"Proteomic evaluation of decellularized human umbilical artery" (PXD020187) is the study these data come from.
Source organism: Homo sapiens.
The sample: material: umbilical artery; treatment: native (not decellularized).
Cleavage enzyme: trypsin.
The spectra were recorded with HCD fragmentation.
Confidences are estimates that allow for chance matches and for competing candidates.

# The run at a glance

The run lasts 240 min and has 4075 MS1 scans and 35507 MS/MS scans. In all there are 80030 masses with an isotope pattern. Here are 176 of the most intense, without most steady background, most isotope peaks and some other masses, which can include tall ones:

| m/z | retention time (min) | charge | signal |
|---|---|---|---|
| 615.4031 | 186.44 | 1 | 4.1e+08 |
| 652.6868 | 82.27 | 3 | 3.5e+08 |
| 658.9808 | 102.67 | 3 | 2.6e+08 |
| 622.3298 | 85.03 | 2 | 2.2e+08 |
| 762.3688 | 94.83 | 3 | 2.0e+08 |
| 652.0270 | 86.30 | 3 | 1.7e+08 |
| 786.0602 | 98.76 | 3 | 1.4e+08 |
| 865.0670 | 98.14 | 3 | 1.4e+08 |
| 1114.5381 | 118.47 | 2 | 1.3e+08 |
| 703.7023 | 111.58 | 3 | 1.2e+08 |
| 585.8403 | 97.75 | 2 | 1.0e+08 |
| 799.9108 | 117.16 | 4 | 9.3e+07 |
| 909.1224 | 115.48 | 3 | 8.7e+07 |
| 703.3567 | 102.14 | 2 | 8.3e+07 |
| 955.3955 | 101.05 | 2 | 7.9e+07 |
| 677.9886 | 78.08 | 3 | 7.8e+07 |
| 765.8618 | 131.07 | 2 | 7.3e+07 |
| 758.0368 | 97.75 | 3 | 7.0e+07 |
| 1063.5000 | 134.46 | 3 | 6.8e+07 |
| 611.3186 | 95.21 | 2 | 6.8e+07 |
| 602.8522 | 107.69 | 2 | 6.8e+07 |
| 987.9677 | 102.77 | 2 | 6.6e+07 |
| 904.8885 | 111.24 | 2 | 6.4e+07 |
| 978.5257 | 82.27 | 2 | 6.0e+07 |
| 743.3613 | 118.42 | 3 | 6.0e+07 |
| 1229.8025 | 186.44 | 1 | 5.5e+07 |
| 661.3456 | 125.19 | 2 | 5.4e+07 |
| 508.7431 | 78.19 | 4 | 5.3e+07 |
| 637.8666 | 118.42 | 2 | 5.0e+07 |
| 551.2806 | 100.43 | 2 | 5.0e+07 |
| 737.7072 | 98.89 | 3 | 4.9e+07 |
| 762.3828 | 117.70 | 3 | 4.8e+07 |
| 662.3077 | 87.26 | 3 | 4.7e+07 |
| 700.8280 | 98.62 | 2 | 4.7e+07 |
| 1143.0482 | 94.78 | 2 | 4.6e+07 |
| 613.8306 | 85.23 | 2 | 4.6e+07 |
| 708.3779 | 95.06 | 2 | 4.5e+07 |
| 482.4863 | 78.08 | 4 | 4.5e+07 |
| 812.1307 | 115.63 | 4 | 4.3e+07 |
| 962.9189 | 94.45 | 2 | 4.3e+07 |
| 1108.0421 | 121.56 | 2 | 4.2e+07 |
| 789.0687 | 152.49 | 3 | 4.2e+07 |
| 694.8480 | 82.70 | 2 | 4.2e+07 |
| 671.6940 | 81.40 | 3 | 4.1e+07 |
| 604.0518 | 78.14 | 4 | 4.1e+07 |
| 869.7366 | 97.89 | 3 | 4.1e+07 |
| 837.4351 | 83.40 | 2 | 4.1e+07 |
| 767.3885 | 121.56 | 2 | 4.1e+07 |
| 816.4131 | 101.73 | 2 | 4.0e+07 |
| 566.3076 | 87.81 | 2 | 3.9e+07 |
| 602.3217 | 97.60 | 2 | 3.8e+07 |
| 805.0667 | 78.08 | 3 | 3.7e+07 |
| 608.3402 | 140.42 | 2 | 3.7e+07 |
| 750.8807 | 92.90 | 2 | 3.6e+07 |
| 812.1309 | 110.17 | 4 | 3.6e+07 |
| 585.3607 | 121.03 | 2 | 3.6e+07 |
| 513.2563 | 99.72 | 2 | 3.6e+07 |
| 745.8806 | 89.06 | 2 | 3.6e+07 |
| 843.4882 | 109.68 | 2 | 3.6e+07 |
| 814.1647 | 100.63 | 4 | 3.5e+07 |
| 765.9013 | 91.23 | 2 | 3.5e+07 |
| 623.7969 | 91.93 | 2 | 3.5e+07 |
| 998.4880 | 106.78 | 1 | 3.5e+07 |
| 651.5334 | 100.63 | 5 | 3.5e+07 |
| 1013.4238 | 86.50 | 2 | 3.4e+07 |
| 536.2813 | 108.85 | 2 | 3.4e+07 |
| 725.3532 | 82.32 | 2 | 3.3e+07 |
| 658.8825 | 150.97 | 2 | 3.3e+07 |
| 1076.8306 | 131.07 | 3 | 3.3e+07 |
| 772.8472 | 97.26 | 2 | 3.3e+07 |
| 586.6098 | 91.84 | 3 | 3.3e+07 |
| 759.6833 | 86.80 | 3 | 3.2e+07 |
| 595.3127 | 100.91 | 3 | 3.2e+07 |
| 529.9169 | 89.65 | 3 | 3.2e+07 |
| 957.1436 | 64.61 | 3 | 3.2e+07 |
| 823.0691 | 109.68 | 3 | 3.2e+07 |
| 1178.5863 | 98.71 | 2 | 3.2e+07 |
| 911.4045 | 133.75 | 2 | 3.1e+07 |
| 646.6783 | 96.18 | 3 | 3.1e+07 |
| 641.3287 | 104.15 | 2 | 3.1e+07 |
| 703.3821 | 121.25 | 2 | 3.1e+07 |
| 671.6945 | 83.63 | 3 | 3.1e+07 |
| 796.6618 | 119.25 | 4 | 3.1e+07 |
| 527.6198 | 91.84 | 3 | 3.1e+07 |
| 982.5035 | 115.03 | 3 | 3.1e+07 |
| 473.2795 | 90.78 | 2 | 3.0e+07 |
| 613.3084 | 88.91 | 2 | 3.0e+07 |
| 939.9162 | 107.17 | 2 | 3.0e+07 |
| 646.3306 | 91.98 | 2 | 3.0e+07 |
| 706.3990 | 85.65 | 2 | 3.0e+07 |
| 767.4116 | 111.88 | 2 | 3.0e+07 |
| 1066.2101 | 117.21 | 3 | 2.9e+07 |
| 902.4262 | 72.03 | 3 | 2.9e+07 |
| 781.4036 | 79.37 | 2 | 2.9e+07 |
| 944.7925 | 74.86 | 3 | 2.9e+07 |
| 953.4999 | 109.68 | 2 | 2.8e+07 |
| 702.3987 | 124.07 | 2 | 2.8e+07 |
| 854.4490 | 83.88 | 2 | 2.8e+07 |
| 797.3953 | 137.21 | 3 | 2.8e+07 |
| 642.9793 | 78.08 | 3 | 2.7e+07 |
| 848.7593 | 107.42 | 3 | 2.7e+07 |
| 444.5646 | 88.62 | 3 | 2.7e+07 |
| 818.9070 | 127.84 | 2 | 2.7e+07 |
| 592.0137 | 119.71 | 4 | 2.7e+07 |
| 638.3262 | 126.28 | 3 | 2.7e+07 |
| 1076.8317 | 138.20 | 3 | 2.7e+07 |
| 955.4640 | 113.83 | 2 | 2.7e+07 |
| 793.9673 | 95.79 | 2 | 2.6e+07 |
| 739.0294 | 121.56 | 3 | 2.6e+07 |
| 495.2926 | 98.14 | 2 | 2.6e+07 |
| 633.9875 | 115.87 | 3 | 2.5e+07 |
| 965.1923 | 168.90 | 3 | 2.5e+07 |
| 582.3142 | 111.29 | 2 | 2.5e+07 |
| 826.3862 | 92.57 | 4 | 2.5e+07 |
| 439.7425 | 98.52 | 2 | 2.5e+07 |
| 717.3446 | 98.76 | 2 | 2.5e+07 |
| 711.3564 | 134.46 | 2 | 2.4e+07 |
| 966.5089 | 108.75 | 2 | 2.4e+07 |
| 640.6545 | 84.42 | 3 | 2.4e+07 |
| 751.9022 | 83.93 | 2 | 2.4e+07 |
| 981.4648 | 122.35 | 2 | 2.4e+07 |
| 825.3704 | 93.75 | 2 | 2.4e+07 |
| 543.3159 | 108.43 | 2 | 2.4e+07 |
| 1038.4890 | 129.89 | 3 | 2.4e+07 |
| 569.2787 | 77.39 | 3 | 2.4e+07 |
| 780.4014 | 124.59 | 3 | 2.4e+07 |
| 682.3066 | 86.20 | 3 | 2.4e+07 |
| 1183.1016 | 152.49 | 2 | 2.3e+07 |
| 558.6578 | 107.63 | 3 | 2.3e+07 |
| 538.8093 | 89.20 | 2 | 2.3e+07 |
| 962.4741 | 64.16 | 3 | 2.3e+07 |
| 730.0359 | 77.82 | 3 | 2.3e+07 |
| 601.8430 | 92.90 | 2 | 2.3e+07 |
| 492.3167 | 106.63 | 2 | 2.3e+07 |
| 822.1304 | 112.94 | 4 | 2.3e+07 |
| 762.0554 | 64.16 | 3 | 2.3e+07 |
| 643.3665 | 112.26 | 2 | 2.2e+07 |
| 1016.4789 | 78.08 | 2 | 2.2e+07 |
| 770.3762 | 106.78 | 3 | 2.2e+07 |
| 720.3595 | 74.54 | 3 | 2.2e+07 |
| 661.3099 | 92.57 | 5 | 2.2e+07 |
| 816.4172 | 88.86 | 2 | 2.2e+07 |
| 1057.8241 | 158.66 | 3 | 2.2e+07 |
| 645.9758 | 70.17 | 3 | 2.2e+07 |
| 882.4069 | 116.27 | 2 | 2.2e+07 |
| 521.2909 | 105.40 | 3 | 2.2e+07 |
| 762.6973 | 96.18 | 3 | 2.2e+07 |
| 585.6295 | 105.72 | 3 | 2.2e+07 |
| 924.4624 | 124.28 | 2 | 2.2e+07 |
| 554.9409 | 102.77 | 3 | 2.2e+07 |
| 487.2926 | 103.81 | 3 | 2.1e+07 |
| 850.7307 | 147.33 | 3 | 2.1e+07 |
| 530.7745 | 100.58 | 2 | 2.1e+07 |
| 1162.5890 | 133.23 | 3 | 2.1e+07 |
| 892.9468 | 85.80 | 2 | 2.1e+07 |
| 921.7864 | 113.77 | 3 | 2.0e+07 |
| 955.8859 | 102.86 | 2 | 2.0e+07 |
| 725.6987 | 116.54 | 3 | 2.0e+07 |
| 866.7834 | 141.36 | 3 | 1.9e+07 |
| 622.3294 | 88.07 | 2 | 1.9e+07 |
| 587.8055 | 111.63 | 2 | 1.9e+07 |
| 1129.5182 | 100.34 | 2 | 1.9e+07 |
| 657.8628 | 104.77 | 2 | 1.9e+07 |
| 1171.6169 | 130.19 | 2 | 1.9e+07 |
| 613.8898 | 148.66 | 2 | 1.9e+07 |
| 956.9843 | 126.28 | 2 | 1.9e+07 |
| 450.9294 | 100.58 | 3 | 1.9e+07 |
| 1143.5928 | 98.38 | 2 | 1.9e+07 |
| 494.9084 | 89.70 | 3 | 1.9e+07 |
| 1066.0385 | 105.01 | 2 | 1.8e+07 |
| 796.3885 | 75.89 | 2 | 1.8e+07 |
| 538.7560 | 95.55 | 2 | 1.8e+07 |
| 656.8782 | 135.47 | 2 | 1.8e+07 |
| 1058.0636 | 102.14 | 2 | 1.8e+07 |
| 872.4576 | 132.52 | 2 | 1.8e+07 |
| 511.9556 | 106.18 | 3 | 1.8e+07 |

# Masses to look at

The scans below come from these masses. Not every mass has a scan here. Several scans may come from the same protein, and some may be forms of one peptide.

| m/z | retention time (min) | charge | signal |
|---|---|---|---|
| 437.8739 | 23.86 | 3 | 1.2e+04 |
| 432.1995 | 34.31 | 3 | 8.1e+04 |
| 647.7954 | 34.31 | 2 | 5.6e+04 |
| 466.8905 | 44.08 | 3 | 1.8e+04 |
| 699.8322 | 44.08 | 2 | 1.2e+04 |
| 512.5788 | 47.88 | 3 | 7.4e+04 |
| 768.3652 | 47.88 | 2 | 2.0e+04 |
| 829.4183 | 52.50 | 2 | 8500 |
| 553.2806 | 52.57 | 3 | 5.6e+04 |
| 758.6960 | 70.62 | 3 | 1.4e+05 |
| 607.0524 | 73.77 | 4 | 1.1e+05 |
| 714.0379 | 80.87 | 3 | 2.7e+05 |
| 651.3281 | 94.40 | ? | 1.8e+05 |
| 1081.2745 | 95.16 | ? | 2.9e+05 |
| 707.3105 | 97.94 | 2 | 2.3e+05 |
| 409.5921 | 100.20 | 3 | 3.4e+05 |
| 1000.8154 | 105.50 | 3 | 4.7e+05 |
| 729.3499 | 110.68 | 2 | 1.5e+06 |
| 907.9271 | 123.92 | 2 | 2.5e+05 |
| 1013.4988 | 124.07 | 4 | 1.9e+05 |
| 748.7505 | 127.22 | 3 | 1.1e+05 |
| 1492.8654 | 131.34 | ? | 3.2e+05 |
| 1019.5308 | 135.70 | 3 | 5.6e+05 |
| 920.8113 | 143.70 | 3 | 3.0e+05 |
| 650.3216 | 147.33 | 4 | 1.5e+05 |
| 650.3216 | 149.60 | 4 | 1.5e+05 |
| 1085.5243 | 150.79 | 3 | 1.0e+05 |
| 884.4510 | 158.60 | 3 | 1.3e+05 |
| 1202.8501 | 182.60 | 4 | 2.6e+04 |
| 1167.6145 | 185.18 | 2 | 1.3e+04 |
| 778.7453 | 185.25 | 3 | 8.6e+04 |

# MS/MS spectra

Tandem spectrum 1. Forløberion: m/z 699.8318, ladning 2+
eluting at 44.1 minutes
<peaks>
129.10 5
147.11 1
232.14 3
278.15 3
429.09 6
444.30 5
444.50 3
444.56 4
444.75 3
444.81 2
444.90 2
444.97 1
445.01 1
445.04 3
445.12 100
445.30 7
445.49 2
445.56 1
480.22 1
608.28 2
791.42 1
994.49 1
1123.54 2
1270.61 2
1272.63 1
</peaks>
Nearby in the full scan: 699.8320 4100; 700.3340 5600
Peak labels:
- y1 +K, 147.11
- y2 +M, 278.15
- y4 +SD, 480.22
- y5 +Q, 608.28
- y1-18, 129.10
Peptide candidates:
* KFEDATVQSDMK	0.90
Source protein: Heat shock-related 70 kDa protein 2 (HSPA2, P54652)

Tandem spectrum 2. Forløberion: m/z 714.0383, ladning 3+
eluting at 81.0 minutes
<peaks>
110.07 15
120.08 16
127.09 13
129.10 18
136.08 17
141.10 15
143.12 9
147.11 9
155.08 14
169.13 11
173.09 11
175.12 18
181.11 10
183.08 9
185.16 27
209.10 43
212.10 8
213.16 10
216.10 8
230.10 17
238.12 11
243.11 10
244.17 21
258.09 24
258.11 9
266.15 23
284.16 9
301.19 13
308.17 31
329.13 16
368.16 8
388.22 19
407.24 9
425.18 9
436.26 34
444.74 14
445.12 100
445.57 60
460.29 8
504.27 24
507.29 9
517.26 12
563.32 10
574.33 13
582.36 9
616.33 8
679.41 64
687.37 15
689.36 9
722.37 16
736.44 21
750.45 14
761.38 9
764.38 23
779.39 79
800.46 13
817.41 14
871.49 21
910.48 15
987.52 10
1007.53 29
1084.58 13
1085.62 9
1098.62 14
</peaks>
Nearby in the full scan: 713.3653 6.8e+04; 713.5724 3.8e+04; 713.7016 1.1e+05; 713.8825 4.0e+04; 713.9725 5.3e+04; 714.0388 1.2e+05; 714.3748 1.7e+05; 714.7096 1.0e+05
Peak labels:
- y1 +K, 147.11
- y2 +P, 244.17
- y5 +PLQ, 582.36
- y6 +P, 679.41
- y7 +A, 750.45
- y8 +C[Carbamidomethyl], 910.48
- y9 +P, 1007.53
- y9^2, 504.27
- b4, 563.32
- b6 +TD, 779.39
- y1-18, 129.10
- b6-18, 761.38
- int(APP), 266.15
- int(PVS), 284.16
- int(APC[Carbamidomethyl]), 329.13
- int(PPLQ), 436.26
- immonium Y, 136.08
Peptide candidates:
* K[Carbamidomethyl]TYITDPVSAPC[Carbamidomethyl]APPLQPK	0.20
* [Carbamidomethyl]-KTYITDPVSAPC[Carbamidomethyl]APPLQPK	0.10
Source protein: Lipoma-preferred partner (LPP, Q93052), if the peptide is right

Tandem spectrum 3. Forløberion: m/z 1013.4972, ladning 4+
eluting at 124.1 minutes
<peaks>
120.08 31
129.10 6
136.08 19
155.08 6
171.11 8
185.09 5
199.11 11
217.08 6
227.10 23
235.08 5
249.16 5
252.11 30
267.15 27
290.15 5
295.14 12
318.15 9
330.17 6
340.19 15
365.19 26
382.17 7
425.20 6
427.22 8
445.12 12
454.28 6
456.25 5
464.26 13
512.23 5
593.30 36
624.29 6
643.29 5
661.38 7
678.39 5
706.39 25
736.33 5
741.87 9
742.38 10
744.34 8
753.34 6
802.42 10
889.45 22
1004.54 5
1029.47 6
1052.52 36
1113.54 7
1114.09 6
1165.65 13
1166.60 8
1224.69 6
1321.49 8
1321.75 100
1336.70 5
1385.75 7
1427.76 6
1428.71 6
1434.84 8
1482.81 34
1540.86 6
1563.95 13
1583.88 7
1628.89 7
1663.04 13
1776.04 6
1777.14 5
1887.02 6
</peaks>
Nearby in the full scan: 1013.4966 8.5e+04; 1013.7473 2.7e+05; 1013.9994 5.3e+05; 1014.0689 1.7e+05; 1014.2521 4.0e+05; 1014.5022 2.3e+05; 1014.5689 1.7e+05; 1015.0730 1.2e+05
Peak labels:
- y4, 454.28
- y7 +SNF, 802.42
- y8 +S, 889.45
- y9 +Y, 1052.52
- y13^2, 741.87
- y20^2, 1113.54
- b2 +FF, 295.14
- b3 +S, 382.17
- b5 +EL, 624.29
- b6 +E, 753.34
- y1-18, 129.10
- a2, 267.15
- int(PGY), 318.15
- int(SEL), 330.17
- int(PEI), 340.19
- int(PTPE), 425.20
- int(PEIS), 427.22
- int(PEISSE), 643.29
- immonium F, 120.08
- immonium Y, 136.08
Peptide candidates:
* FFSELEFGKPSSAISPTPEISSETPGYIYSSNFHAVK	0.90
Source protein: a variant or close relative of Sorbin and SH3 domain-containing protein 1 (SORBS1, Q9BX66)
Probable co-eluting peptide: NHLVEIPPNLPSSLVELR, charge 2, m/z 1014.07; its peaks: b2 252.11, b3 365.19, b4 464.26, b5 593.30, b6 706.39, y11 1224.69, y12 1321.75, y13 1434.84

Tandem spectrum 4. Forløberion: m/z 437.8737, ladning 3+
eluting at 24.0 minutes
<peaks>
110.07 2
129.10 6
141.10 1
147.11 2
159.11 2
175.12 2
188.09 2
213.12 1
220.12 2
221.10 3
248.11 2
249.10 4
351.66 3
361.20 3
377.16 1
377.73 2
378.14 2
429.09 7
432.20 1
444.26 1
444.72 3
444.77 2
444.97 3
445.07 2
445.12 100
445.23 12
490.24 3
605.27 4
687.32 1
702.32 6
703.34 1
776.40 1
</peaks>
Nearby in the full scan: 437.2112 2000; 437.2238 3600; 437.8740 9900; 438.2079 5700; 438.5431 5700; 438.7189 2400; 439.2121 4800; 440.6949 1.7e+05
Peak labels:
- y1 +R, 175.12
- y2 +W, 361.20
- y3 +E, 490.24
- y4 +D, 605.27
- y5 +P, 702.32
- y5^2, 351.66
- b2-18, 248.11
- b2-17, 249.10
- b3-18, 377.16
- b3-17, 378.14
- immonium H, 110.07
Peptide candidates:
* QHESKPDEWR	0.99
Source protein: a variant or close relative of Sorbin and SH3 domain-containing protein 1 (SORBS1, Q9BX66)

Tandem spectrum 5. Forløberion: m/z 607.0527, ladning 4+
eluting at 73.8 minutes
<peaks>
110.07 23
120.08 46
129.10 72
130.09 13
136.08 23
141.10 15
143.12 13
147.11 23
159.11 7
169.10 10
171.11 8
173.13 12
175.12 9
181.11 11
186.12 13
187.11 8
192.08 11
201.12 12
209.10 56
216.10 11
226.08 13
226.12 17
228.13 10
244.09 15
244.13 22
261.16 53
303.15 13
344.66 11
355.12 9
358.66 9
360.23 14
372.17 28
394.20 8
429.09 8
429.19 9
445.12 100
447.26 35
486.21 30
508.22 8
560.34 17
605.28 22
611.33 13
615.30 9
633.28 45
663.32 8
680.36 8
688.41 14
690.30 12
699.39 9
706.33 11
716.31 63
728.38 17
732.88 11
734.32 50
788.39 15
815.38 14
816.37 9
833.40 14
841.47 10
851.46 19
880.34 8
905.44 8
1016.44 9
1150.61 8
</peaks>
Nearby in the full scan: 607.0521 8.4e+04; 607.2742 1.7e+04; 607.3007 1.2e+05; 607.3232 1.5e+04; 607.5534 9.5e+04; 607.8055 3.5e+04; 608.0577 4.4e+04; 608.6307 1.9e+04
Peak labels:
- y1 +K, 147.11
- y2 +N, 261.16
- y3 +V, 360.23
- y4 +S, 447.26
- y5 +I, 560.34
- y6 +Q, 688.41
- y7 +Y, 851.46
- y9 +NK[Carbamidomethyl], 1150.61
- y10^2 +A, 611.33
- y12^2 +NE, 732.88
- b2 +AH, 209.10
- b3 +Y, 372.17
- b4 +G, 429.19
- b5 +G, 486.21
- b6 +F, 633.28
- b7 +T, 734.32
- b8 +V, 833.40
- y1-18, 129.10
- y1-17, 130.09
- y2-17, 244.13
- y13-17^2, 788.39
- b7-18, 716.31
- b7-18^2, 358.66
- b8-18, 815.38
- a2, 181.11
- a6, 605.28
- a7, 706.33
- int(SV-28), 159.11
- int(SV-18), 169.10
- int(TV-28), 173.13
- int(SV), 187.11
- int(TV), 201.12
- int(NE-28), 216.10
- int(NE-18), 226.08
- int(VQ), 228.13
- int(NE), 244.09
- immonium H, 110.07
- immonium F, 120.08
- immonium Y, 136.08
Peptide candidates:
* AHYGGFTVQNEANK[Carbamidomethyl]YQISVNK	0.70
Source protein: Fibrinogen beta chain (FGB, P02675), if the peptide is right

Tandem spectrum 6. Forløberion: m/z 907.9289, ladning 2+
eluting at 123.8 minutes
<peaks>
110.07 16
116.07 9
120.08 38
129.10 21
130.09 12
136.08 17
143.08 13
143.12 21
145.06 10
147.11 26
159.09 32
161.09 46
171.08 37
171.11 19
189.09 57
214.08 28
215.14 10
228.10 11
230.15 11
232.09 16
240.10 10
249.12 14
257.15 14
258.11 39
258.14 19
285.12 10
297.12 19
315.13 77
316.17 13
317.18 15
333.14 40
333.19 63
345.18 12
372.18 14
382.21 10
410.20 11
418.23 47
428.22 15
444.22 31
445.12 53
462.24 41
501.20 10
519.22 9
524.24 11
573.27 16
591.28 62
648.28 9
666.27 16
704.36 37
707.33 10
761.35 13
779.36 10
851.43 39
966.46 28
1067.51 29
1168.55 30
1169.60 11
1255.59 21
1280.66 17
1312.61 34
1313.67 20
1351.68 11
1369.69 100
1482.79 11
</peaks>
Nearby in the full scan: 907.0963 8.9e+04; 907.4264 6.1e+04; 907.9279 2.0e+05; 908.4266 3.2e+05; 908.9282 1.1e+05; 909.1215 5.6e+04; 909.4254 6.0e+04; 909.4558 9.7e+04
Peak labels:
- y1 +K, 147.11
- y2 +W, 333.19
- y3 +E, 462.24
- y4 +E, 591.28
- y5 +L, 704.36
- y6 +F, 851.43
- y7 +D, 966.46
- y8 +T, 1067.51
- y9 +T, 1168.55
- y10 +S, 1255.59
- y11 +G, 1312.61
- b2 +TS, 189.09
- b4 +SG, 333.14
- y1-18, 129.10
- y1-17, 130.09
- y2-17, 316.17
- y3-18, 444.22
- y4-18, 573.27
- b2-18, 171.08
- b3-18, 258.11
- b4-18, 315.13
- b5-18, 428.22
- a2, 161.09
- int(GL-28), 143.12
- int(SG), 145.06
- int(GL), 171.11
- int(SSG-18), 214.08
- int(SSG), 232.09
- int(SGL), 258.14
- int(SSGL), 345.18
- immonium F, 120.08
- immonium W, 159.09
Peptide candidates:
* TSSGLGGSTTDFLEEWK	0.99
Source protein: PRKC apoptosis WT1 regulator protein (PAWR, Q96IZ0)

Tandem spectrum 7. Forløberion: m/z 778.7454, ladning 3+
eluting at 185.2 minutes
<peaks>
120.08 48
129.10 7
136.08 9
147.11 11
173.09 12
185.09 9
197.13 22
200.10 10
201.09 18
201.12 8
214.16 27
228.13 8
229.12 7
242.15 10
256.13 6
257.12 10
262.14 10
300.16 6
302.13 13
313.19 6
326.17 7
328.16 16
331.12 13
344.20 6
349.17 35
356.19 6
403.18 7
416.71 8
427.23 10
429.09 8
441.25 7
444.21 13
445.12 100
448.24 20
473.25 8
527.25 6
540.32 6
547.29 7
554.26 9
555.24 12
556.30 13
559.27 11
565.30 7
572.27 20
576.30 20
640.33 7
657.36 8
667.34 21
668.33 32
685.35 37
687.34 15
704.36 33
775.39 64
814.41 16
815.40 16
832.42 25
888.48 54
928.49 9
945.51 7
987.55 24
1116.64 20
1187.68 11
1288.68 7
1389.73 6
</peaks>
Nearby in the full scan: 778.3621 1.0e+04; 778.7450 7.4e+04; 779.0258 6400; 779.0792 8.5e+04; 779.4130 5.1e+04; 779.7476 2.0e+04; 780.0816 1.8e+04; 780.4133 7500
Peak labels:
- y1 +K, 147.11
- y2 +D, 262.14
- y3 +S, 349.17
- y4 +V, 448.24
- y5 +Q, 576.30
- y6 +Q, 704.36
- y7 +A, 775.39
- y8 +I, 888.48
- y9 +V, 987.55
- y12 +TAE, 1288.68
- y13 +T, 1389.73
- b2 +QI, 242.15
- b5 +TDN, 572.27
- b6 +I, 685.35
- b7 +F, 832.42
- b8 +L, 945.51
- y1-18, 129.10
- y5-17, 559.27
- y6-17, 687.34
- b3-17, 326.17
- b5-18, 554.26
- b5-17, 555.24
- b6-18, 667.34
- b6-17, 668.33
- b7-18, 814.41
- b7-17, 815.40
- b8-17, 928.49
- a2, 214.16
- a6, 657.36
- int(TA), 173.09
- int(AQ), 200.10
- int(AE), 201.09
- int(EV-28), 201.12
- int(NI), 228.13
- int(EV), 229.12
- int(QQ), 257.12
- int(AEV), 300.16
- int(TAE), 302.13
- int(IAQ), 313.19
- int(AQQ), 328.16
- int(TDN), 331.12
- int(QQV), 356.19
- int(TTAE), 403.18
- int(AQQV), 427.23
- int(IAQQ), 441.25
- int(ITDN), 444.21
- immonium F, 120.08
Peptide candidates:
* QITDNIFLTTAEVIAQQVSDK	0.99
Source protein: NADP-dependent malic enzyme (ME1, P48163)

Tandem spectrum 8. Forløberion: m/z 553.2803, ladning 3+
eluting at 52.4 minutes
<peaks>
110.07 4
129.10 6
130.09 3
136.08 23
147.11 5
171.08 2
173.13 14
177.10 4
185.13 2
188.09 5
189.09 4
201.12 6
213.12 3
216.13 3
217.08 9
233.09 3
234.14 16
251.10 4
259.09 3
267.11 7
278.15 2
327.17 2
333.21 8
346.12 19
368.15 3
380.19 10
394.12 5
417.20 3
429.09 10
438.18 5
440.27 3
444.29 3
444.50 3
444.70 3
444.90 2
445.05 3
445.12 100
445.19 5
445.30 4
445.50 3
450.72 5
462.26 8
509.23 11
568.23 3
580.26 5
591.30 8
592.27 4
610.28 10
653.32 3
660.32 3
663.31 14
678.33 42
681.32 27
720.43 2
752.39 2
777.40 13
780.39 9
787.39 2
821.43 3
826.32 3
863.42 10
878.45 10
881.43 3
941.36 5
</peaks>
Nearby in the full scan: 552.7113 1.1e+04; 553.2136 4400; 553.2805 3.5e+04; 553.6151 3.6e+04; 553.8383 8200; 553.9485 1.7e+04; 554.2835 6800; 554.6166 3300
Peak labels:
- y1 +K, 147.11
- y2 +S, 234.14
- y3 +V, 333.21
- y4 +E, 462.26
- y5 +E, 591.30
- y6 +S, 678.33
- y7 +V, 777.40
- y8 +T, 878.45
- b3 +LEH, 380.19
- b4 +E, 509.23
- b5 +T, 610.28
- b6 +A, 681.32
- b7 +V, 780.39
- b8 +T, 881.43
- b12^2, 663.31
- y1-18, 129.10
- y1-17, 130.09
- y2-18, 216.13
- y6-18, 660.32
- b5-18, 592.27
- b8-18, 863.42
- a6, 653.32
- a7, 752.39
- int(VT-28), 173.13
- int(SE-28), 189.09
- int(VT), 201.12
- int(SE), 217.08
- int(EE), 259.09
- int(EH), 267.11
- int(SEE), 346.12
- int(HET), 368.15
- int(TVSE), 417.20
- int(VSEE), 445.19
- immonium H, 110.07
Peptide candidates:
* LEHETAVTVSEEVSK	0.99
Source protein: A-kinase anchor protein 12 (AKAP12, Q02952)

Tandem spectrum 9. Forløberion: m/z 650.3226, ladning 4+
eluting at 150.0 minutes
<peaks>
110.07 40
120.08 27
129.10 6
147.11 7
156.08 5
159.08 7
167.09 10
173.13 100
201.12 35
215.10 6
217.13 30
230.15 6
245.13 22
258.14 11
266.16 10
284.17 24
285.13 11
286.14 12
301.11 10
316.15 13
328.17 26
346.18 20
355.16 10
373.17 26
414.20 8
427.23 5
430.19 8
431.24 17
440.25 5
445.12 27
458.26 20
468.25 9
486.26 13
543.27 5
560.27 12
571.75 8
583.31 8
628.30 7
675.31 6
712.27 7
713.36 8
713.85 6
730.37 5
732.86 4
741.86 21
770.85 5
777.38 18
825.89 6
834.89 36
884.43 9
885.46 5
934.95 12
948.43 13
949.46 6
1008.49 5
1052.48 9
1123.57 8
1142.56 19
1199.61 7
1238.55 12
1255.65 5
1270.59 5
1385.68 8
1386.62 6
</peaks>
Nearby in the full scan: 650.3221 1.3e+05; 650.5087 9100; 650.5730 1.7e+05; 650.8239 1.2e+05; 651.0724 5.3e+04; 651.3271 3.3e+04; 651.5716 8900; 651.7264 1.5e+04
Peak labels:
- y1 +K, 147.11
- y2 +H, 284.17
- y3 +F, 431.24
- y5 +ED, 675.31
- y7 +C[Carbamidomethyl]I, 948.43
- y8^2 +H[Carbamidomethyl], 571.75
- y9^2 +I, 628.30
- y11^2 +GL, 713.36
- y12^2 +G, 741.86
- y13^2 +A, 777.38
- y14^2 +D, 834.89
- y15^2 +V, 884.43
- y16^2 +T, 934.95
- y17^2 +F, 1008.49
- b2 +SL, 201.12
- b3 +D, 316.15
- b4 +G, 373.17
- b5 +I, 486.26
- b6 +P, 583.31
- b7 +F, 730.37
- y1-18, 129.10
- y2-18, 266.16
- y9-17, 1238.55
- y12-18^2, 732.86
- y14-18^2, 825.89
- b4-18, 355.16
- b5-18, 468.25
- a2, 173.13
- a5, 458.26
- int(VD), 215.10
- int(PF-28), 217.13
- int(PF), 245.13
- int(FH), 285.13
- int(LDG), 286.14
- int(DAGG), 301.11
- int(PFT-18), 328.17
- int(PFT), 346.18
- int(PFTVD), 560.27
- immonium H, 110.07
- immonium F, 120.08
Peptide candidates:
* SLDGIPFTVDAGGLIH[Carbamidomethyl]C[Carbamidomethyl]IEDFHK	0.90
Source protein: Lipoma-preferred partner (LPP, Q93052)

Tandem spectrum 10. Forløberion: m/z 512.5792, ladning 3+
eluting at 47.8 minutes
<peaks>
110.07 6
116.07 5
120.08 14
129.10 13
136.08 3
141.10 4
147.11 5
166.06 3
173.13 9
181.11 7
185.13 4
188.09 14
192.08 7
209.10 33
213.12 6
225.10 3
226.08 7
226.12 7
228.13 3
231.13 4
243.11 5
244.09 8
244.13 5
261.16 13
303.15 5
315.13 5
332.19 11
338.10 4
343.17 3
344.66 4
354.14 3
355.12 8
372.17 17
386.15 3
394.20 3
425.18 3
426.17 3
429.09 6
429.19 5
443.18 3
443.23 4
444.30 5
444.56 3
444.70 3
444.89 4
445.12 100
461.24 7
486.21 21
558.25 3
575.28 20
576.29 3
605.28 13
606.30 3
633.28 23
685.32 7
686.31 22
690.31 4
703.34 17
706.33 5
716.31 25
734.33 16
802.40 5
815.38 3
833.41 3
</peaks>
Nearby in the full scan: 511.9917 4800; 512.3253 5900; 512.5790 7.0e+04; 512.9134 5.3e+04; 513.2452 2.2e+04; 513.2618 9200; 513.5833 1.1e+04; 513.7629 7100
Peak labels:
- y1 +K, 147.11
- y2 +N, 261.16
- y3 +A, 332.19
- y4 +E, 461.24
- y5 +N, 575.28
- y6 +Q, 703.34
- y7 +V, 802.40
- b2 +AH, 209.10
- b3 +Y, 372.17
- b4 +G, 429.19
- b5 +G, 486.21
- b6 +F, 633.28
- b7 +T, 734.33
- y1-18, 129.10
- y2-17, 244.13
- y5-17, 558.25
- y6-18, 685.32
- y6-17, 686.31
- y6-18^2, 343.17
- b7-18, 716.31
- b8-18, 815.38
- a2, 181.11
- a6, 605.28
- a7, 706.33
- int(NE-18), 226.08
- int(VQ), 228.13
- int(QN), 243.11
- int(NE), 244.09
- int(NEA), 315.13
- int(YGGF), 425.18
- immonium H, 110.07
- immonium F, 120.08
- immonium Y, 136.08
Peptide candidates:
* AHYGGFTVQNEANK	0.99
Source protein: Fibrinogen beta chain (FGB, P02675)

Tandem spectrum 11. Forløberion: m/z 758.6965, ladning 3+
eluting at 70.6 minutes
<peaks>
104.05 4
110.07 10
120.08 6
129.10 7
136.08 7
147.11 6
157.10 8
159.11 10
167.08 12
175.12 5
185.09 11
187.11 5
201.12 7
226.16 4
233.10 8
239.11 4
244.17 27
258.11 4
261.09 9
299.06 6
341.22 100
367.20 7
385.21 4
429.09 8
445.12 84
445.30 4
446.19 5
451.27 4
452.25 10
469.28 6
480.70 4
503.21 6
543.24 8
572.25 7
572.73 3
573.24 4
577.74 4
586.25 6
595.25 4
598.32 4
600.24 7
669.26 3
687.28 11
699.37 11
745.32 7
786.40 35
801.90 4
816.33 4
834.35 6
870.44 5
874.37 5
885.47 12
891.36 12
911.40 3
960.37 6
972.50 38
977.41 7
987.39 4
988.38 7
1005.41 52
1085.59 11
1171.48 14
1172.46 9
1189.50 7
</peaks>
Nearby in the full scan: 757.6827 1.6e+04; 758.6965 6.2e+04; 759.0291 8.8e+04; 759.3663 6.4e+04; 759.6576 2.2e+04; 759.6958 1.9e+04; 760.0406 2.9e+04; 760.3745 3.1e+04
Peak labels:
- y1 +K, 147.11
- y2 +P, 244.17
- y3 +P, 341.22
- y4 +Q, 469.28
- y5 +Q[Deamidated], 598.32
- y6 +T, 699.37
- y7 +S, 786.40
- y8 +V, 885.47
- y9 +S, 972.50
- y10 +I, 1085.59
- b2 +ME, 261.09
- b5 +TTH, 600.24
- b6 +S, 687.28
- b7 +F, 834.35
- b8 +G, 891.36
- b8^2, 446.19
- b9 +N, 1005.41
- b9^2, 503.21
- b11 +PS, 1189.50
- b11^2, 595.25
- y1-18, 129.10
- y2-18, 226.16
- y4-18, 451.27
- y4-17, 452.25
- b6-18, 669.26
- b7-18, 816.33
- b9-17, 988.38
- b11-18, 1171.48
- b11-18^2, 586.25
- a2, 233.10
- a5, 572.25
- a9, 977.41
- int(PS-28), 157.10
- int(SV-28), 159.11
- int(PS-18), 167.08
- int(PS), 185.09
- int(SV), 187.11
- int(SI), 201.12
- int(TH), 239.11
- int(Q[Deamidated]Q), 258.11
- int(PSIS), 385.21
- immonium M, 104.05
- immonium H, 110.07
- immonium F, 120.08
Peptide candidates:
* METTHSFGNPSISVSTQ[Deamidated]QPPK	0.98
Source protein: Lipoma-preferred partner (LPP, Q93052)

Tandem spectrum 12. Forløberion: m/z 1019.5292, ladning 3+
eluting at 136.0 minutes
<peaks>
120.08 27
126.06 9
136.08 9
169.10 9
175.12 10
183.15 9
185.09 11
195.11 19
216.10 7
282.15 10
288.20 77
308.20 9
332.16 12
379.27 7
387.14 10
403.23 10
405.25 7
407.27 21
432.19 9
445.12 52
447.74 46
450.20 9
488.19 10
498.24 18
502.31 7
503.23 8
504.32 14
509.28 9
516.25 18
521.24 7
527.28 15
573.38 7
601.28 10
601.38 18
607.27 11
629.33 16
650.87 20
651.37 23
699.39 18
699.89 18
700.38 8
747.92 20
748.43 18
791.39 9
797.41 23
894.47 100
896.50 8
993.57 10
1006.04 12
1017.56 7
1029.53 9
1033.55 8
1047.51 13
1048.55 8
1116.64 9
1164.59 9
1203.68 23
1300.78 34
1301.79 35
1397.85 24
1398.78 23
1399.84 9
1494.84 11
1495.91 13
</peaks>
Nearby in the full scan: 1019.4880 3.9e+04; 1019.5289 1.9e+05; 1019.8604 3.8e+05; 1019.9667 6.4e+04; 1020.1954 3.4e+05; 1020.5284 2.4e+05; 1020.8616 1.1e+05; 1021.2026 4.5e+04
Peak labels:
- y1 +R, 175.12
- y2 +L, 288.20
- y3 +D, 403.23
- y5 +PE, 629.33
- y7 +PA, 797.41
- y8 +P, 894.47
- y8^2, 447.74
- y11 +PLV, 1203.68
- y12^2 +P, 650.87
- y13^2 +P, 699.39
- y14 +P, 1494.84
- y14^2, 747.92
- b3 +ASG, 216.10
- b5 +SF, 450.20
- b6 +A, 521.24
- b11, 1047.51
- b5-18, 432.19
- b6-18, 503.23
- int(AP), 169.10
- int(PS), 185.09
- int(PP), 195.11
- int(PPS), 282.15
- int(PPL), 308.20
- int(PSF), 332.16
- int(PPPL), 405.25
- int(PPLV), 407.27
- int(PPPPL), 502.31
- int(PPPLV), 504.32
- int(PISQT), 527.28
- int(PPAPED), 607.27
- immonium F, 120.08
- y12^2+i, 651.37
- y13^2+i, 699.89
Peptide candidates:
* ASGSFAPISQTPPSFSPPPPLVPPAPEDLR	0.90
Source protein: Sorbin and SH3 domain-containing protein 1 (SORBS1, Q9BX66)

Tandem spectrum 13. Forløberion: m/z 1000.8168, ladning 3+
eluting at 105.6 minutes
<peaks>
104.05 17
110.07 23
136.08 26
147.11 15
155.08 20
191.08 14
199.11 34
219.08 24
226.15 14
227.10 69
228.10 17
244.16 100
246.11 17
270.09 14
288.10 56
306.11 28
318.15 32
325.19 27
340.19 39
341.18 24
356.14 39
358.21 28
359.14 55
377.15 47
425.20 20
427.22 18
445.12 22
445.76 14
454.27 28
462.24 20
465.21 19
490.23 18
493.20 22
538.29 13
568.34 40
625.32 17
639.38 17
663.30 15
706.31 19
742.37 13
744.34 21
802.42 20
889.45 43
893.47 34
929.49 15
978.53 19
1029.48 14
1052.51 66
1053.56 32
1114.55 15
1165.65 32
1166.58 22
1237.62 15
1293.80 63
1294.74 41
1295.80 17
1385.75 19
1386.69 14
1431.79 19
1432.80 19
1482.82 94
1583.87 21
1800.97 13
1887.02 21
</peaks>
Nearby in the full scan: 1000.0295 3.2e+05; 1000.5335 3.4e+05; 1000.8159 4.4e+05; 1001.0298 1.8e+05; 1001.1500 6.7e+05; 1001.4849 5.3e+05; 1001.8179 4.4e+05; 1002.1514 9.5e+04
Peak labels:
- y1 +K, 147.11
- y4 +HAV, 454.27
- y7 +SNF, 802.42
- y8 +S, 889.45
- y9 +Y, 1052.51
- b2 +MS, 219.08
- b3 +S, 306.11
- b4 +A, 377.15
- b5 +I, 490.23
- b11, 1114.55
- b3-18, 288.10
- b4-18, 359.14
- a2, 191.08
- a5, 462.24
- int(SSA-18), 228.10
- int(SSA), 246.11
- int(PGY), 318.15
- int(PEI), 340.19
- int(PTPE), 425.20
- int(PEIS), 427.22
- int(PTPEIS), 625.32
- immonium M, 104.05
- immonium H, 110.07
- immonium Y, 136.08
Peptide candidates:
* MSSAISPTPEISSETPGYIYSSNFHAVK	0.90
Source protein: a variant or close relative of Sorbin and SH3 domain-containing protein 1 (SORBS1, Q9BX66)

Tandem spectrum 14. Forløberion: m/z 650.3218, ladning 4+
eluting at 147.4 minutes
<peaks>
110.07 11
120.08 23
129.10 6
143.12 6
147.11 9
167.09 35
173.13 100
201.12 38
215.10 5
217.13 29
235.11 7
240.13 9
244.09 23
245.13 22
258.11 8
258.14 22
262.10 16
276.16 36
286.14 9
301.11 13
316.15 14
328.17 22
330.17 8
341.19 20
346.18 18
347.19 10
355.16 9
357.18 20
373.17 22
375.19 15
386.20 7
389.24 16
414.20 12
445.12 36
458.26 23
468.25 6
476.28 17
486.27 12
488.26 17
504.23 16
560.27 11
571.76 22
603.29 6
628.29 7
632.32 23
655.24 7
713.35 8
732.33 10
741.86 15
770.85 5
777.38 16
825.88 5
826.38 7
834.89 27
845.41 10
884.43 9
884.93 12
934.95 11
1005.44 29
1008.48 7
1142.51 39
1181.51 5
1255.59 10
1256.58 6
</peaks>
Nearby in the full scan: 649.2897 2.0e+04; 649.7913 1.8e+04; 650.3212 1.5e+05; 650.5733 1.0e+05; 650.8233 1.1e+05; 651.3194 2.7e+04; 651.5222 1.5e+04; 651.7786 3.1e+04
The same precursor as scan 9, but 3 min earlier. A modification may sit on another residue here, which would move the fragments between the two sites. Shared peaks include that scan's y9^2, y11^2, y12^2, y13^2, y14^2, y15^2, y16^2 and y17^2.
Peak labels:
- y1 +K, 147.11
- y2 +H[Carbamidomethyl], 341.19
- y3 +F, 488.26
- y4 +D, 603.29
- y5 +E, 732.33
- y6 +I, 845.41
- y7 +C[Carbamidomethyl], 1005.44
- y8 +H, 1142.51
- y8^2, 571.76
- y9 +I, 1255.59
- y9^2, 628.29
- y11^2 +GL, 713.35
- y12^2 +G, 741.86
- y13^2 +A, 777.38
- y14^2 +D, 834.89
- y15^2 +V, 884.43
- y16^2 +T, 934.95
- y17^2 +F, 1008.48
- b2 +SL, 201.12
- b3 +D, 316.15
- b4 +G, 373.17
- y1-18, 129.10
- y14-18^2, 825.88
- y14-17^2, 826.38
- b4-18, 355.16
- a2, 173.13
- int(VD), 215.10
- int(PF-28), 217.13
- int(DAG), 244.09
- int(PF), 245.13
- int(LDG), 286.14
- int(DAGG), 301.11
- int(PFT-18), 328.17
- int(PFT), 346.18
- int(PFTVD), 560.27
- immonium H, 110.07
- immonium F, 120.08
- y15^2+i, 884.93
Peptide candidates:
* SLDGIPFTVDAGGLIHC[Carbamidomethyl]IEDFH[Carbamidomethyl]K	0.90
Source protein: Lipoma-preferred partner (LPP, Q93052)

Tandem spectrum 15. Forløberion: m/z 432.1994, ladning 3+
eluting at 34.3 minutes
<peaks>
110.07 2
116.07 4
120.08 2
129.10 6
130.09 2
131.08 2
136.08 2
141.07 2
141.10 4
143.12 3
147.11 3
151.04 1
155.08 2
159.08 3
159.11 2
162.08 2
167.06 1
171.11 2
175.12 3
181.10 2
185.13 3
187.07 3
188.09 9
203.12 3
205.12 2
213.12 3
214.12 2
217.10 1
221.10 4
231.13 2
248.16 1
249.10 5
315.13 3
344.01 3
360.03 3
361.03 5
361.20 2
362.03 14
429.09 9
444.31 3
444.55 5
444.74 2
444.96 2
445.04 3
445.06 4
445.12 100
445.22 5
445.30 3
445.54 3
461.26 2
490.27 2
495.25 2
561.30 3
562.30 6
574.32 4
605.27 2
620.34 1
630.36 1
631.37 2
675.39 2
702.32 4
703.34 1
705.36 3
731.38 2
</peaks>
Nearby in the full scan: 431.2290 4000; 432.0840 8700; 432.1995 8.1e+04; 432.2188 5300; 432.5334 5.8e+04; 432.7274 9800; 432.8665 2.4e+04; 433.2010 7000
Against scan 4, the neutral mass is about 17.02 Da lighter. The peaks in common include that scan's y1, y2, y4 and y5.
Peak labels:
- y1 +R, 175.12
- y2 +W, 361.20
- y4 +DE, 605.27
- y5 +P, 702.32
- b2 +[Gln->pyro-Glu]-QH, 249.10
- a2, 221.10
- immonium H, 110.07
Peptide candidates:
* [Gln->pyro-Glu]-QHESKPDEWR	0.90
Source protein: a variant or close relative of Sorbin and SH3 domain-containing protein 1 (SORBS1, Q9BX66)

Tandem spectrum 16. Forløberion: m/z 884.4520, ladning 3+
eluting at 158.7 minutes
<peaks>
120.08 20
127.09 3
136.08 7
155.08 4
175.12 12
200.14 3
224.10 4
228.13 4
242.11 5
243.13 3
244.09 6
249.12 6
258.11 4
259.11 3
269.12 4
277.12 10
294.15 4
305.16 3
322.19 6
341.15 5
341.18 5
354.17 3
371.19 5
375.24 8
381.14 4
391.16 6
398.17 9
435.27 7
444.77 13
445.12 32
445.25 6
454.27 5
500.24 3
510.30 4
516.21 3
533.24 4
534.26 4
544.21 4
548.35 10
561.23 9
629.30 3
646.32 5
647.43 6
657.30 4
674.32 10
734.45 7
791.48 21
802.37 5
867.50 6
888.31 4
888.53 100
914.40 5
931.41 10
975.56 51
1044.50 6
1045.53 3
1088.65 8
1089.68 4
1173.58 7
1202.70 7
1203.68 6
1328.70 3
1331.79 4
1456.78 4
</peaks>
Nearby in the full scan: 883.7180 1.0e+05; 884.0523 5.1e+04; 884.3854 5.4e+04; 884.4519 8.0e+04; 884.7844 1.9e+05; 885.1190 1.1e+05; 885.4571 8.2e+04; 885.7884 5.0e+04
Peak labels:
- y1 +R, 175.12
- y2 +F, 322.19
- y3 +I, 435.27
- y4 +I, 548.35
- y6 +SV, 734.45
- y7 +G, 791.48
- y8 +P, 888.53
- y8^2, 444.77
- y9 +S, 975.56
- y10 +L, 1088.65
- y11 +N, 1202.70
- b2 +GP, 155.08
- b3 +N, 269.12
- b4 +E, 398.17
- b5 +Y, 561.23
- b6 +I, 674.32
- b7 +Q, 802.37
- b8 +E, 931.41
- b9 +I, 1044.50
- y2-17, 305.16
- b4-17, 381.14
- b8-17, 914.40
- a2, 127.09
- a6, 646.32
- int(NL-28), 200.14
- int(SPG-18), 224.10
- int(NL), 228.13
- int(SPG), 242.11
- int(EI), 243.13
- int(NE), 244.09
- int(EF-28), 249.12
- int(QE), 258.11
- int(EF-18), 259.11
- int(EF), 277.12
- int(PNE), 341.15
- int(PGSV), 341.18
- int(IQE), 371.19
- int(FEN), 391.16
- int(PGSVI), 454.27
- int(EYIQ), 534.26
- immonium F, 120.08
- immonium Y, 136.08
Peptide candidates:
* GPNEYIQEIEFENLSPGSVIIFR	0.99
Source protein: Glycogen debranching enzyme (AGL, P35573)

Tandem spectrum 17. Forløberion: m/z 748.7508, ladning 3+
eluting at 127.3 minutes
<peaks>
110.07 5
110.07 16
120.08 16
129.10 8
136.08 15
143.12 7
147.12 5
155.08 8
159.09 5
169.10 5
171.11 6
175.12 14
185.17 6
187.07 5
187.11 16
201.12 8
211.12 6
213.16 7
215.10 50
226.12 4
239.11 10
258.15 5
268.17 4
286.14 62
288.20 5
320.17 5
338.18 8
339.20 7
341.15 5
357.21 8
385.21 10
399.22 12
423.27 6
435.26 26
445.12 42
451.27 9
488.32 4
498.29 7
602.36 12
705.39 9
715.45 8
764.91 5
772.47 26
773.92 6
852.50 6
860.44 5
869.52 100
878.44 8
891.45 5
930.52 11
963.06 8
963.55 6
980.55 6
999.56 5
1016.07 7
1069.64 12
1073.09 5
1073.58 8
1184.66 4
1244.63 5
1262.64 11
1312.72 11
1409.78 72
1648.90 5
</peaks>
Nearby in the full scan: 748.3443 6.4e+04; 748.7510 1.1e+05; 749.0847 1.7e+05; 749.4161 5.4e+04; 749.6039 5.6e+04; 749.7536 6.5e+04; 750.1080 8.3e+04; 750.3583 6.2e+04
Peak labels:
- y1 +R, 175.12
- y2 +L, 288.20
- y4 +SL, 488.32
- y5 +N, 602.36
- y6 +L, 715.45
- y7 +G, 772.47
- y8 +P, 869.52
- y8^2, 435.26
- y10 +SL, 1069.64
- y11 +D, 1184.66
- y13 +GA, 1312.72
- y14 +P, 1409.78
- y14^2, 705.39
- y15^2 +H, 773.92
- y18^2 +LVT, 930.52
- y21^2 +DAV, 1073.09
- b2 +VD, 215.10
- b3 +A, 286.14
- b4 +V, 385.21
- b5 +L, 498.29
- b13, 1262.64
- y8-17, 852.50
- y15-18^2, 764.91
- b13-18, 1244.63
- a2, 187.11
- a3, 258.15
- a4, 357.21
- int(PG), 155.08
- int(AV), 171.11
- int(VL-28), 185.17
- int(DA), 187.07
- int(VT), 201.12
- int(TH-28), 211.12
- int(VL), 213.16
- int(PGA), 226.12
- int(TH), 239.11
- int(LPG), 268.17
- int(VTH-18), 320.17
- int(VTH), 338.18
- int(PGAD), 341.15
- int(DAVL), 399.22
- int(LVTH), 451.27
- y21^2+i, 1073.58
Peptide candidates:
* VDAVLVTHPGADSLPGLNSLLR	0.99
Source protein: Microtubule-associated protein 1S (MAP1S, Q66K74)

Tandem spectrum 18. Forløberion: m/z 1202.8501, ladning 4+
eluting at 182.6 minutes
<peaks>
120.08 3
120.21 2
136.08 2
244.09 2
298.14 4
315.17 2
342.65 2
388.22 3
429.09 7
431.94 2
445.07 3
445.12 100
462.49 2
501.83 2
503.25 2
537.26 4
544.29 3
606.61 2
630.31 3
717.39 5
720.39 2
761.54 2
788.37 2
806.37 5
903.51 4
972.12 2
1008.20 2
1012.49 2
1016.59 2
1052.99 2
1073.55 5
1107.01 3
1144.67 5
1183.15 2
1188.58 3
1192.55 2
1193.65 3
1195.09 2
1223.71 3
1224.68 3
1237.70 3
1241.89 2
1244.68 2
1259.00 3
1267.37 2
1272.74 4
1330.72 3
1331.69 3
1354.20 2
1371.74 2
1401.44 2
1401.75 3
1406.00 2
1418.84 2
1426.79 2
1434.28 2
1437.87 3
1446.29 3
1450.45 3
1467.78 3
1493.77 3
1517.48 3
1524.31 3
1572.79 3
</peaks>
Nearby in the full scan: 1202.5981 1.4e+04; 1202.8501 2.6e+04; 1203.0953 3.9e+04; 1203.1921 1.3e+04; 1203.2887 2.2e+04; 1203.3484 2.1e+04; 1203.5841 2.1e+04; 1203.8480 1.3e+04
Peak labels: none
Peptide candidates: unassigned

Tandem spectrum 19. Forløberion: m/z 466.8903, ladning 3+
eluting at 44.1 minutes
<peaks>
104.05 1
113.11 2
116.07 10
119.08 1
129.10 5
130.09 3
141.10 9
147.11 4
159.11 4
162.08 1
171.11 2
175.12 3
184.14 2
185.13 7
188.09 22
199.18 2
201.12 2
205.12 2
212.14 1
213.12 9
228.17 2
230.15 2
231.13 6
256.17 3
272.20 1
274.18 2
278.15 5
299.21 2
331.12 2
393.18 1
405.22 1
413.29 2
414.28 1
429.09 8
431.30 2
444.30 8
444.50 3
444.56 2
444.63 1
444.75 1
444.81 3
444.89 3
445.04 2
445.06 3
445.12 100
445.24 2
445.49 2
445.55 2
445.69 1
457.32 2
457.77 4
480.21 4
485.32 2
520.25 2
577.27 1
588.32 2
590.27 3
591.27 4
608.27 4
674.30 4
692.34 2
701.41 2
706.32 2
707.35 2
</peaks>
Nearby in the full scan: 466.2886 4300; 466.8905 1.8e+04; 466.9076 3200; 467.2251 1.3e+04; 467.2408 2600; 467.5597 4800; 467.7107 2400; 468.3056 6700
Same neutral mass as scan 1, at another charge and at about the same time. The peaks in common include scan 1's y1, y2, y4 and y5.
Peak labels:
- y1 +K, 147.11
- y2 +M, 278.15
- y3 +D, 393.18
- y4 +S, 480.21
- y5 +Q, 608.27
- y6 +V, 707.35
- b3 +KFE, 405.22
- b4 +D, 520.25
- b6 +AT, 692.34
- y1-18, 129.10
- y1-17, 130.09
- y3-18^2, 188.09
- y5-18, 590.27
- b6-18, 674.30
- immonium M, 104.05
Peptide candidates:
* KFEDATVQSDMK	0.99
Source protein: Heat shock-related 70 kDa protein 2 (HSPA2, P54652)

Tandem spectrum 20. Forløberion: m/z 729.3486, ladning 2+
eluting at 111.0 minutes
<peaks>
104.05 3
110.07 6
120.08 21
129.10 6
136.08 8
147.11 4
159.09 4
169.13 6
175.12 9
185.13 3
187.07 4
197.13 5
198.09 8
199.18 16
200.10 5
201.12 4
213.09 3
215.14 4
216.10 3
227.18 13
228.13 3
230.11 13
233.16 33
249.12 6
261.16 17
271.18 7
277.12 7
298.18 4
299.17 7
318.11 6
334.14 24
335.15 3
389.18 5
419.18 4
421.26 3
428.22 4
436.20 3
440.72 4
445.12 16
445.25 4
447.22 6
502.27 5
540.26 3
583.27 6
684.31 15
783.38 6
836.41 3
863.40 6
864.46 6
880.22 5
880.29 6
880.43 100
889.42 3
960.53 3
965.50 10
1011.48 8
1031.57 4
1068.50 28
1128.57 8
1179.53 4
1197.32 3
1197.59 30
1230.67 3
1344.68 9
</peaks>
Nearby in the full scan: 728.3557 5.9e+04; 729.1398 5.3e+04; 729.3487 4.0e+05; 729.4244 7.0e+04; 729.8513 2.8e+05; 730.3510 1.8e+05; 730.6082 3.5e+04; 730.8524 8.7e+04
Peak labels:
- y1 +R, 175.12
- y2 +C[Carbamidomethyl], 335.15
- y3 +T, 436.20
- y4 +F, 583.27
- y5 +T, 684.31
- y6 +V, 783.38
- y7 +P, 880.43
- y7^2, 440.72
- y8 +M, 1011.48
- y9 +G, 1068.50
- b2 +IF, 261.16
- b4 +EG, 447.22
- y7-17, 863.40
- y10-18, 1179.53
- a2, 233.16
- int(PV-28), 169.13
- int(EG), 187.07
- int(PV), 197.13
- int(VT), 201.12
- int(TF), 249.12
- int(FE), 277.12
- int(PVT), 298.18
- int(EGM), 318.11
- int(FEG), 334.14
- immonium M, 104.05
- immonium F, 120.08
Peptide candidates:
* IFEGMPVTFTC[Carbamidomethyl]R	0.99
Source protein: Palladin (PALLD, Q8WX93)

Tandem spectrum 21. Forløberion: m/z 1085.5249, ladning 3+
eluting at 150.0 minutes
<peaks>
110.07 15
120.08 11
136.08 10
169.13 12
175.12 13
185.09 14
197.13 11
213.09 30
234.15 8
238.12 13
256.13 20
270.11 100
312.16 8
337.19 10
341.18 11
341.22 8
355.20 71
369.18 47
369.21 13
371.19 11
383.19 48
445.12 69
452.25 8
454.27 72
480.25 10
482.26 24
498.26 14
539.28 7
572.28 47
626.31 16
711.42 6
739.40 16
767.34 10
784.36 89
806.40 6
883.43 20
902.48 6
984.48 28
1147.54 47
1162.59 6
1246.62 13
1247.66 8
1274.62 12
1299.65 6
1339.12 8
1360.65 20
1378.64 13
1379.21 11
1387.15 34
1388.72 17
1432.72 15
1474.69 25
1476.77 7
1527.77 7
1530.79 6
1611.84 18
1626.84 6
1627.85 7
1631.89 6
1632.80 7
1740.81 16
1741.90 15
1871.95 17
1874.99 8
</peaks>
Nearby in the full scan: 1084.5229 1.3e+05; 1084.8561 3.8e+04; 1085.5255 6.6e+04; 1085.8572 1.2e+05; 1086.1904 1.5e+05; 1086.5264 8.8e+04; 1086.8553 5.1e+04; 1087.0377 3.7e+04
Peak labels:
- y1 +R, 175.12
- y4 +SYF, 572.28
- y6 +PD, 784.36
- y7 +V, 883.43
- y8 +T, 984.48
- y9 +Y, 1147.54
- y10 +V, 1246.62
- y11 +N, 1360.65
- y12 +N, 1474.69
- y14 +EH, 1740.81
- y23^2, 1387.15
- b2 +VP, 197.13
- b3 +D, 312.16
- b4 +G, 369.18
- b5 +L, 482.26
- y6-17, 767.34
- y23-17^2, 1378.64
- a2, 169.13
- a4, 341.18
- a5, 454.27
- int(PS), 185.09
- int(PD), 213.09
- int(PSA-18), 238.12
- int(PSA), 256.13
- int(PDG), 270.11
- int(GLPS), 355.20
- int(LPSA), 369.21
- int(LEQ), 371.19
- int(PDGL), 383.19
- int(PDGLP), 480.25
- int(PSALE), 498.26
- int(PSALEQ), 626.31
- immonium H, 110.07
- immonium F, 120.08
- immonium Y, 136.08
Peptide candidates:
* VPDGLPSALEQLYMEHNNVYTVPDSYFR	0.99
Source protein: Fibromodulin (FMOD, Q06828)

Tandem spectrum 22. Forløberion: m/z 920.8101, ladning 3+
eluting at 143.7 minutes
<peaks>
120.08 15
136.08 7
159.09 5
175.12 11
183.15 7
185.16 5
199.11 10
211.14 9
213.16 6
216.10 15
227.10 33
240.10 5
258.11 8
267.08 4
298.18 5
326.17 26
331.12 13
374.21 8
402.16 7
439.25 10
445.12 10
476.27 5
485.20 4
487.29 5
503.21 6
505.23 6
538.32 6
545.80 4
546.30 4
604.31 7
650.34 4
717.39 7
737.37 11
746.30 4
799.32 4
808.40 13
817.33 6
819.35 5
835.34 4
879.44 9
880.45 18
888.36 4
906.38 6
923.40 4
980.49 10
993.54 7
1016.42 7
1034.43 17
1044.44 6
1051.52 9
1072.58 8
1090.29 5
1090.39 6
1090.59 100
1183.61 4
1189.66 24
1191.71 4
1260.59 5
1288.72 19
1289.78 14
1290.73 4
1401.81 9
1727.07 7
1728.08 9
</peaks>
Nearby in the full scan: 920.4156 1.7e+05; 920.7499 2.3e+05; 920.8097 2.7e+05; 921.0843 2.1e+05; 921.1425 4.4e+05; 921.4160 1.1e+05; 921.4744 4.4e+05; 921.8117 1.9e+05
Peak labels:
- y1 +R, 175.12
- y4 +NTD, 505.23
- y5 +V, 604.31
- y6 +L, 717.39
- y7 +Y, 880.45
- y8 +L, 993.54
- y9 +P, 1090.59
- y9^2, 545.80
- y10 +V, 1189.66
- y11 +V, 1288.72
- y12 +I, 1401.81
- b2 +SQ, 216.10
- b3 +D, 331.12
- b4 +A, 402.16
- b5 +T, 503.21
- b9, 835.34
- b10 +A, 906.38
- b11 +Q, 1034.43
- y9-18, 1072.58
- b5-18, 485.20
- b8-18, 746.30
- b9-18, 817.33
- b10-18, 888.36
- b11-18, 1016.42
- int(PL-28), 183.15
- int(VI-28), 185.16
- int(PE-28), 199.11
- int(PL), 211.14
- int(VI), 213.16
- int(PE), 227.10
- int(PEV), 326.17
- int(PLY), 374.21
- int(PEVI), 439.25
- int(PEVIV), 538.32
- immonium Y, 136.08
- y9^2+i, 546.30
Peptide candidates:
* SQDATSSSAAQPEVIVVPLYLVNTDR	0.99
Source protein: Sorbin and SH3 domain-containing protein 1 (SORBS1, Q9BX66)

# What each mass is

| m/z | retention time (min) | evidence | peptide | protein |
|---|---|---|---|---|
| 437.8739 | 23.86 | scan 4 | QHESKPDEWR | a variant or close relative of SORBS1 |
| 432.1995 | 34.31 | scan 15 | [Gln->pyro-Glu]-QHESKPDEWR | a variant or close relative of SORBS1 |
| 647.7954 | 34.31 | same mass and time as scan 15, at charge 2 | [Gln->pyro-Glu]-QHESKPDEWR | a variant or close relative of SORBS1 |
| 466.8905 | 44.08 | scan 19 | KFEDATVQSDMK | HSPA2 |
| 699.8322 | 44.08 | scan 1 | KFEDATVQSDMK | HSPA2 |
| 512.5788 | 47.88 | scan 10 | AHYGGFTVQNEANK | FGB |
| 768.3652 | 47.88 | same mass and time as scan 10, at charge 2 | AHYGGFTVQNEANK | FGB |
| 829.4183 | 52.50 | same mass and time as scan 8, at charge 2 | LEHETAVTVSEEVSK | AKAP12 |
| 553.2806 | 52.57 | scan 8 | LEHETAVTVSEEVSK | AKAP12 |
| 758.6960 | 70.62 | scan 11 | METTHSFGNPSISVSTQ[Deamidated]QPPK | LPP |
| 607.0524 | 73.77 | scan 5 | AHYGGFTVQNEANK[Carbamidomethyl]YQISVNK (uncertain) | FGB, if the peptide is right |
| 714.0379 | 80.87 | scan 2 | K[Carbamidomethyl]TYITDPVSAPC[Carbamidomethyl]APPLQPK (only a guess) | LPP, if the peptide is right |
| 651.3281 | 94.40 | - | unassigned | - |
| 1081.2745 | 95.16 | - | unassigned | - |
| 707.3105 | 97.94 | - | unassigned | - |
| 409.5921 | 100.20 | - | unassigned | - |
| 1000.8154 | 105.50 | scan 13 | MSSAISPTPEISSETPGYIYSSNFHAVK | a variant or close relative of SORBS1 |
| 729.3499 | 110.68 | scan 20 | IFEGMPVTFTC[Carbamidomethyl]R | PALLD |
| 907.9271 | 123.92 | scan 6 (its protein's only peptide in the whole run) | TSSGLGGSTTDFLEEWK | PAWR (rests on one peptide) |
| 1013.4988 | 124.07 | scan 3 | FFSELEFGKPSSAISPTPEISSETPGYIYSSNFHAVK | a variant or close relative of SORBS1 |
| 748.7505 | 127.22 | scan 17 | VDAVLVTHPGADSLPGLNSLLR | MAP1S |
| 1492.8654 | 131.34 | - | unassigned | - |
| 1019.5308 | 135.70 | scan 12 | ASGSFAPISQTPPSFSPPPPLVPPAPEDLR | SORBS1 |
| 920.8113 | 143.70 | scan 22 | SQDATSSSAAQPEVIVVPLYLVNTDR | SORBS1 |
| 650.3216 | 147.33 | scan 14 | SLDGIPFTVDAGGLIHC[Carbamidomethyl]IEDFH[Carbamidomethyl]K | LPP |
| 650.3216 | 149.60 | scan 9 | SLDGIPFTVDAGGLIH[Carbamidomethyl]C[Carbamidomethyl]IEDFHK | LPP |
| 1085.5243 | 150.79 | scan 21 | VPDGLPSALEQLYMEHNNVYTVPDSYFR | FMOD |
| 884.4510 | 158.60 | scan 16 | GPNEYIQEIEFENLSPGSVIIFR | AGL |
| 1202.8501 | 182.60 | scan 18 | unassigned | - |
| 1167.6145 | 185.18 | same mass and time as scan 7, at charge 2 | QITDNIFLTTAEVIAQQVSDK | ME1 |
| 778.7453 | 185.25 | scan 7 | QITDNIFLTTAEVIAQQVSDK | ME1 |

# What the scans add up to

- Scans 3, 4, 12, 13, 15 and 22: 5 peptides of Sorbin and SH3 domain-containing protein 1 (SORBS1, Q9BX66) or of its close relatives.
- Scans 9, 11 and 14: 2 peptides of Lipoma-preferred partner (LPP, Q93052). These scans cover residues 23-43 and 508-530 of its 612 residues. Scan 2 may belong here too.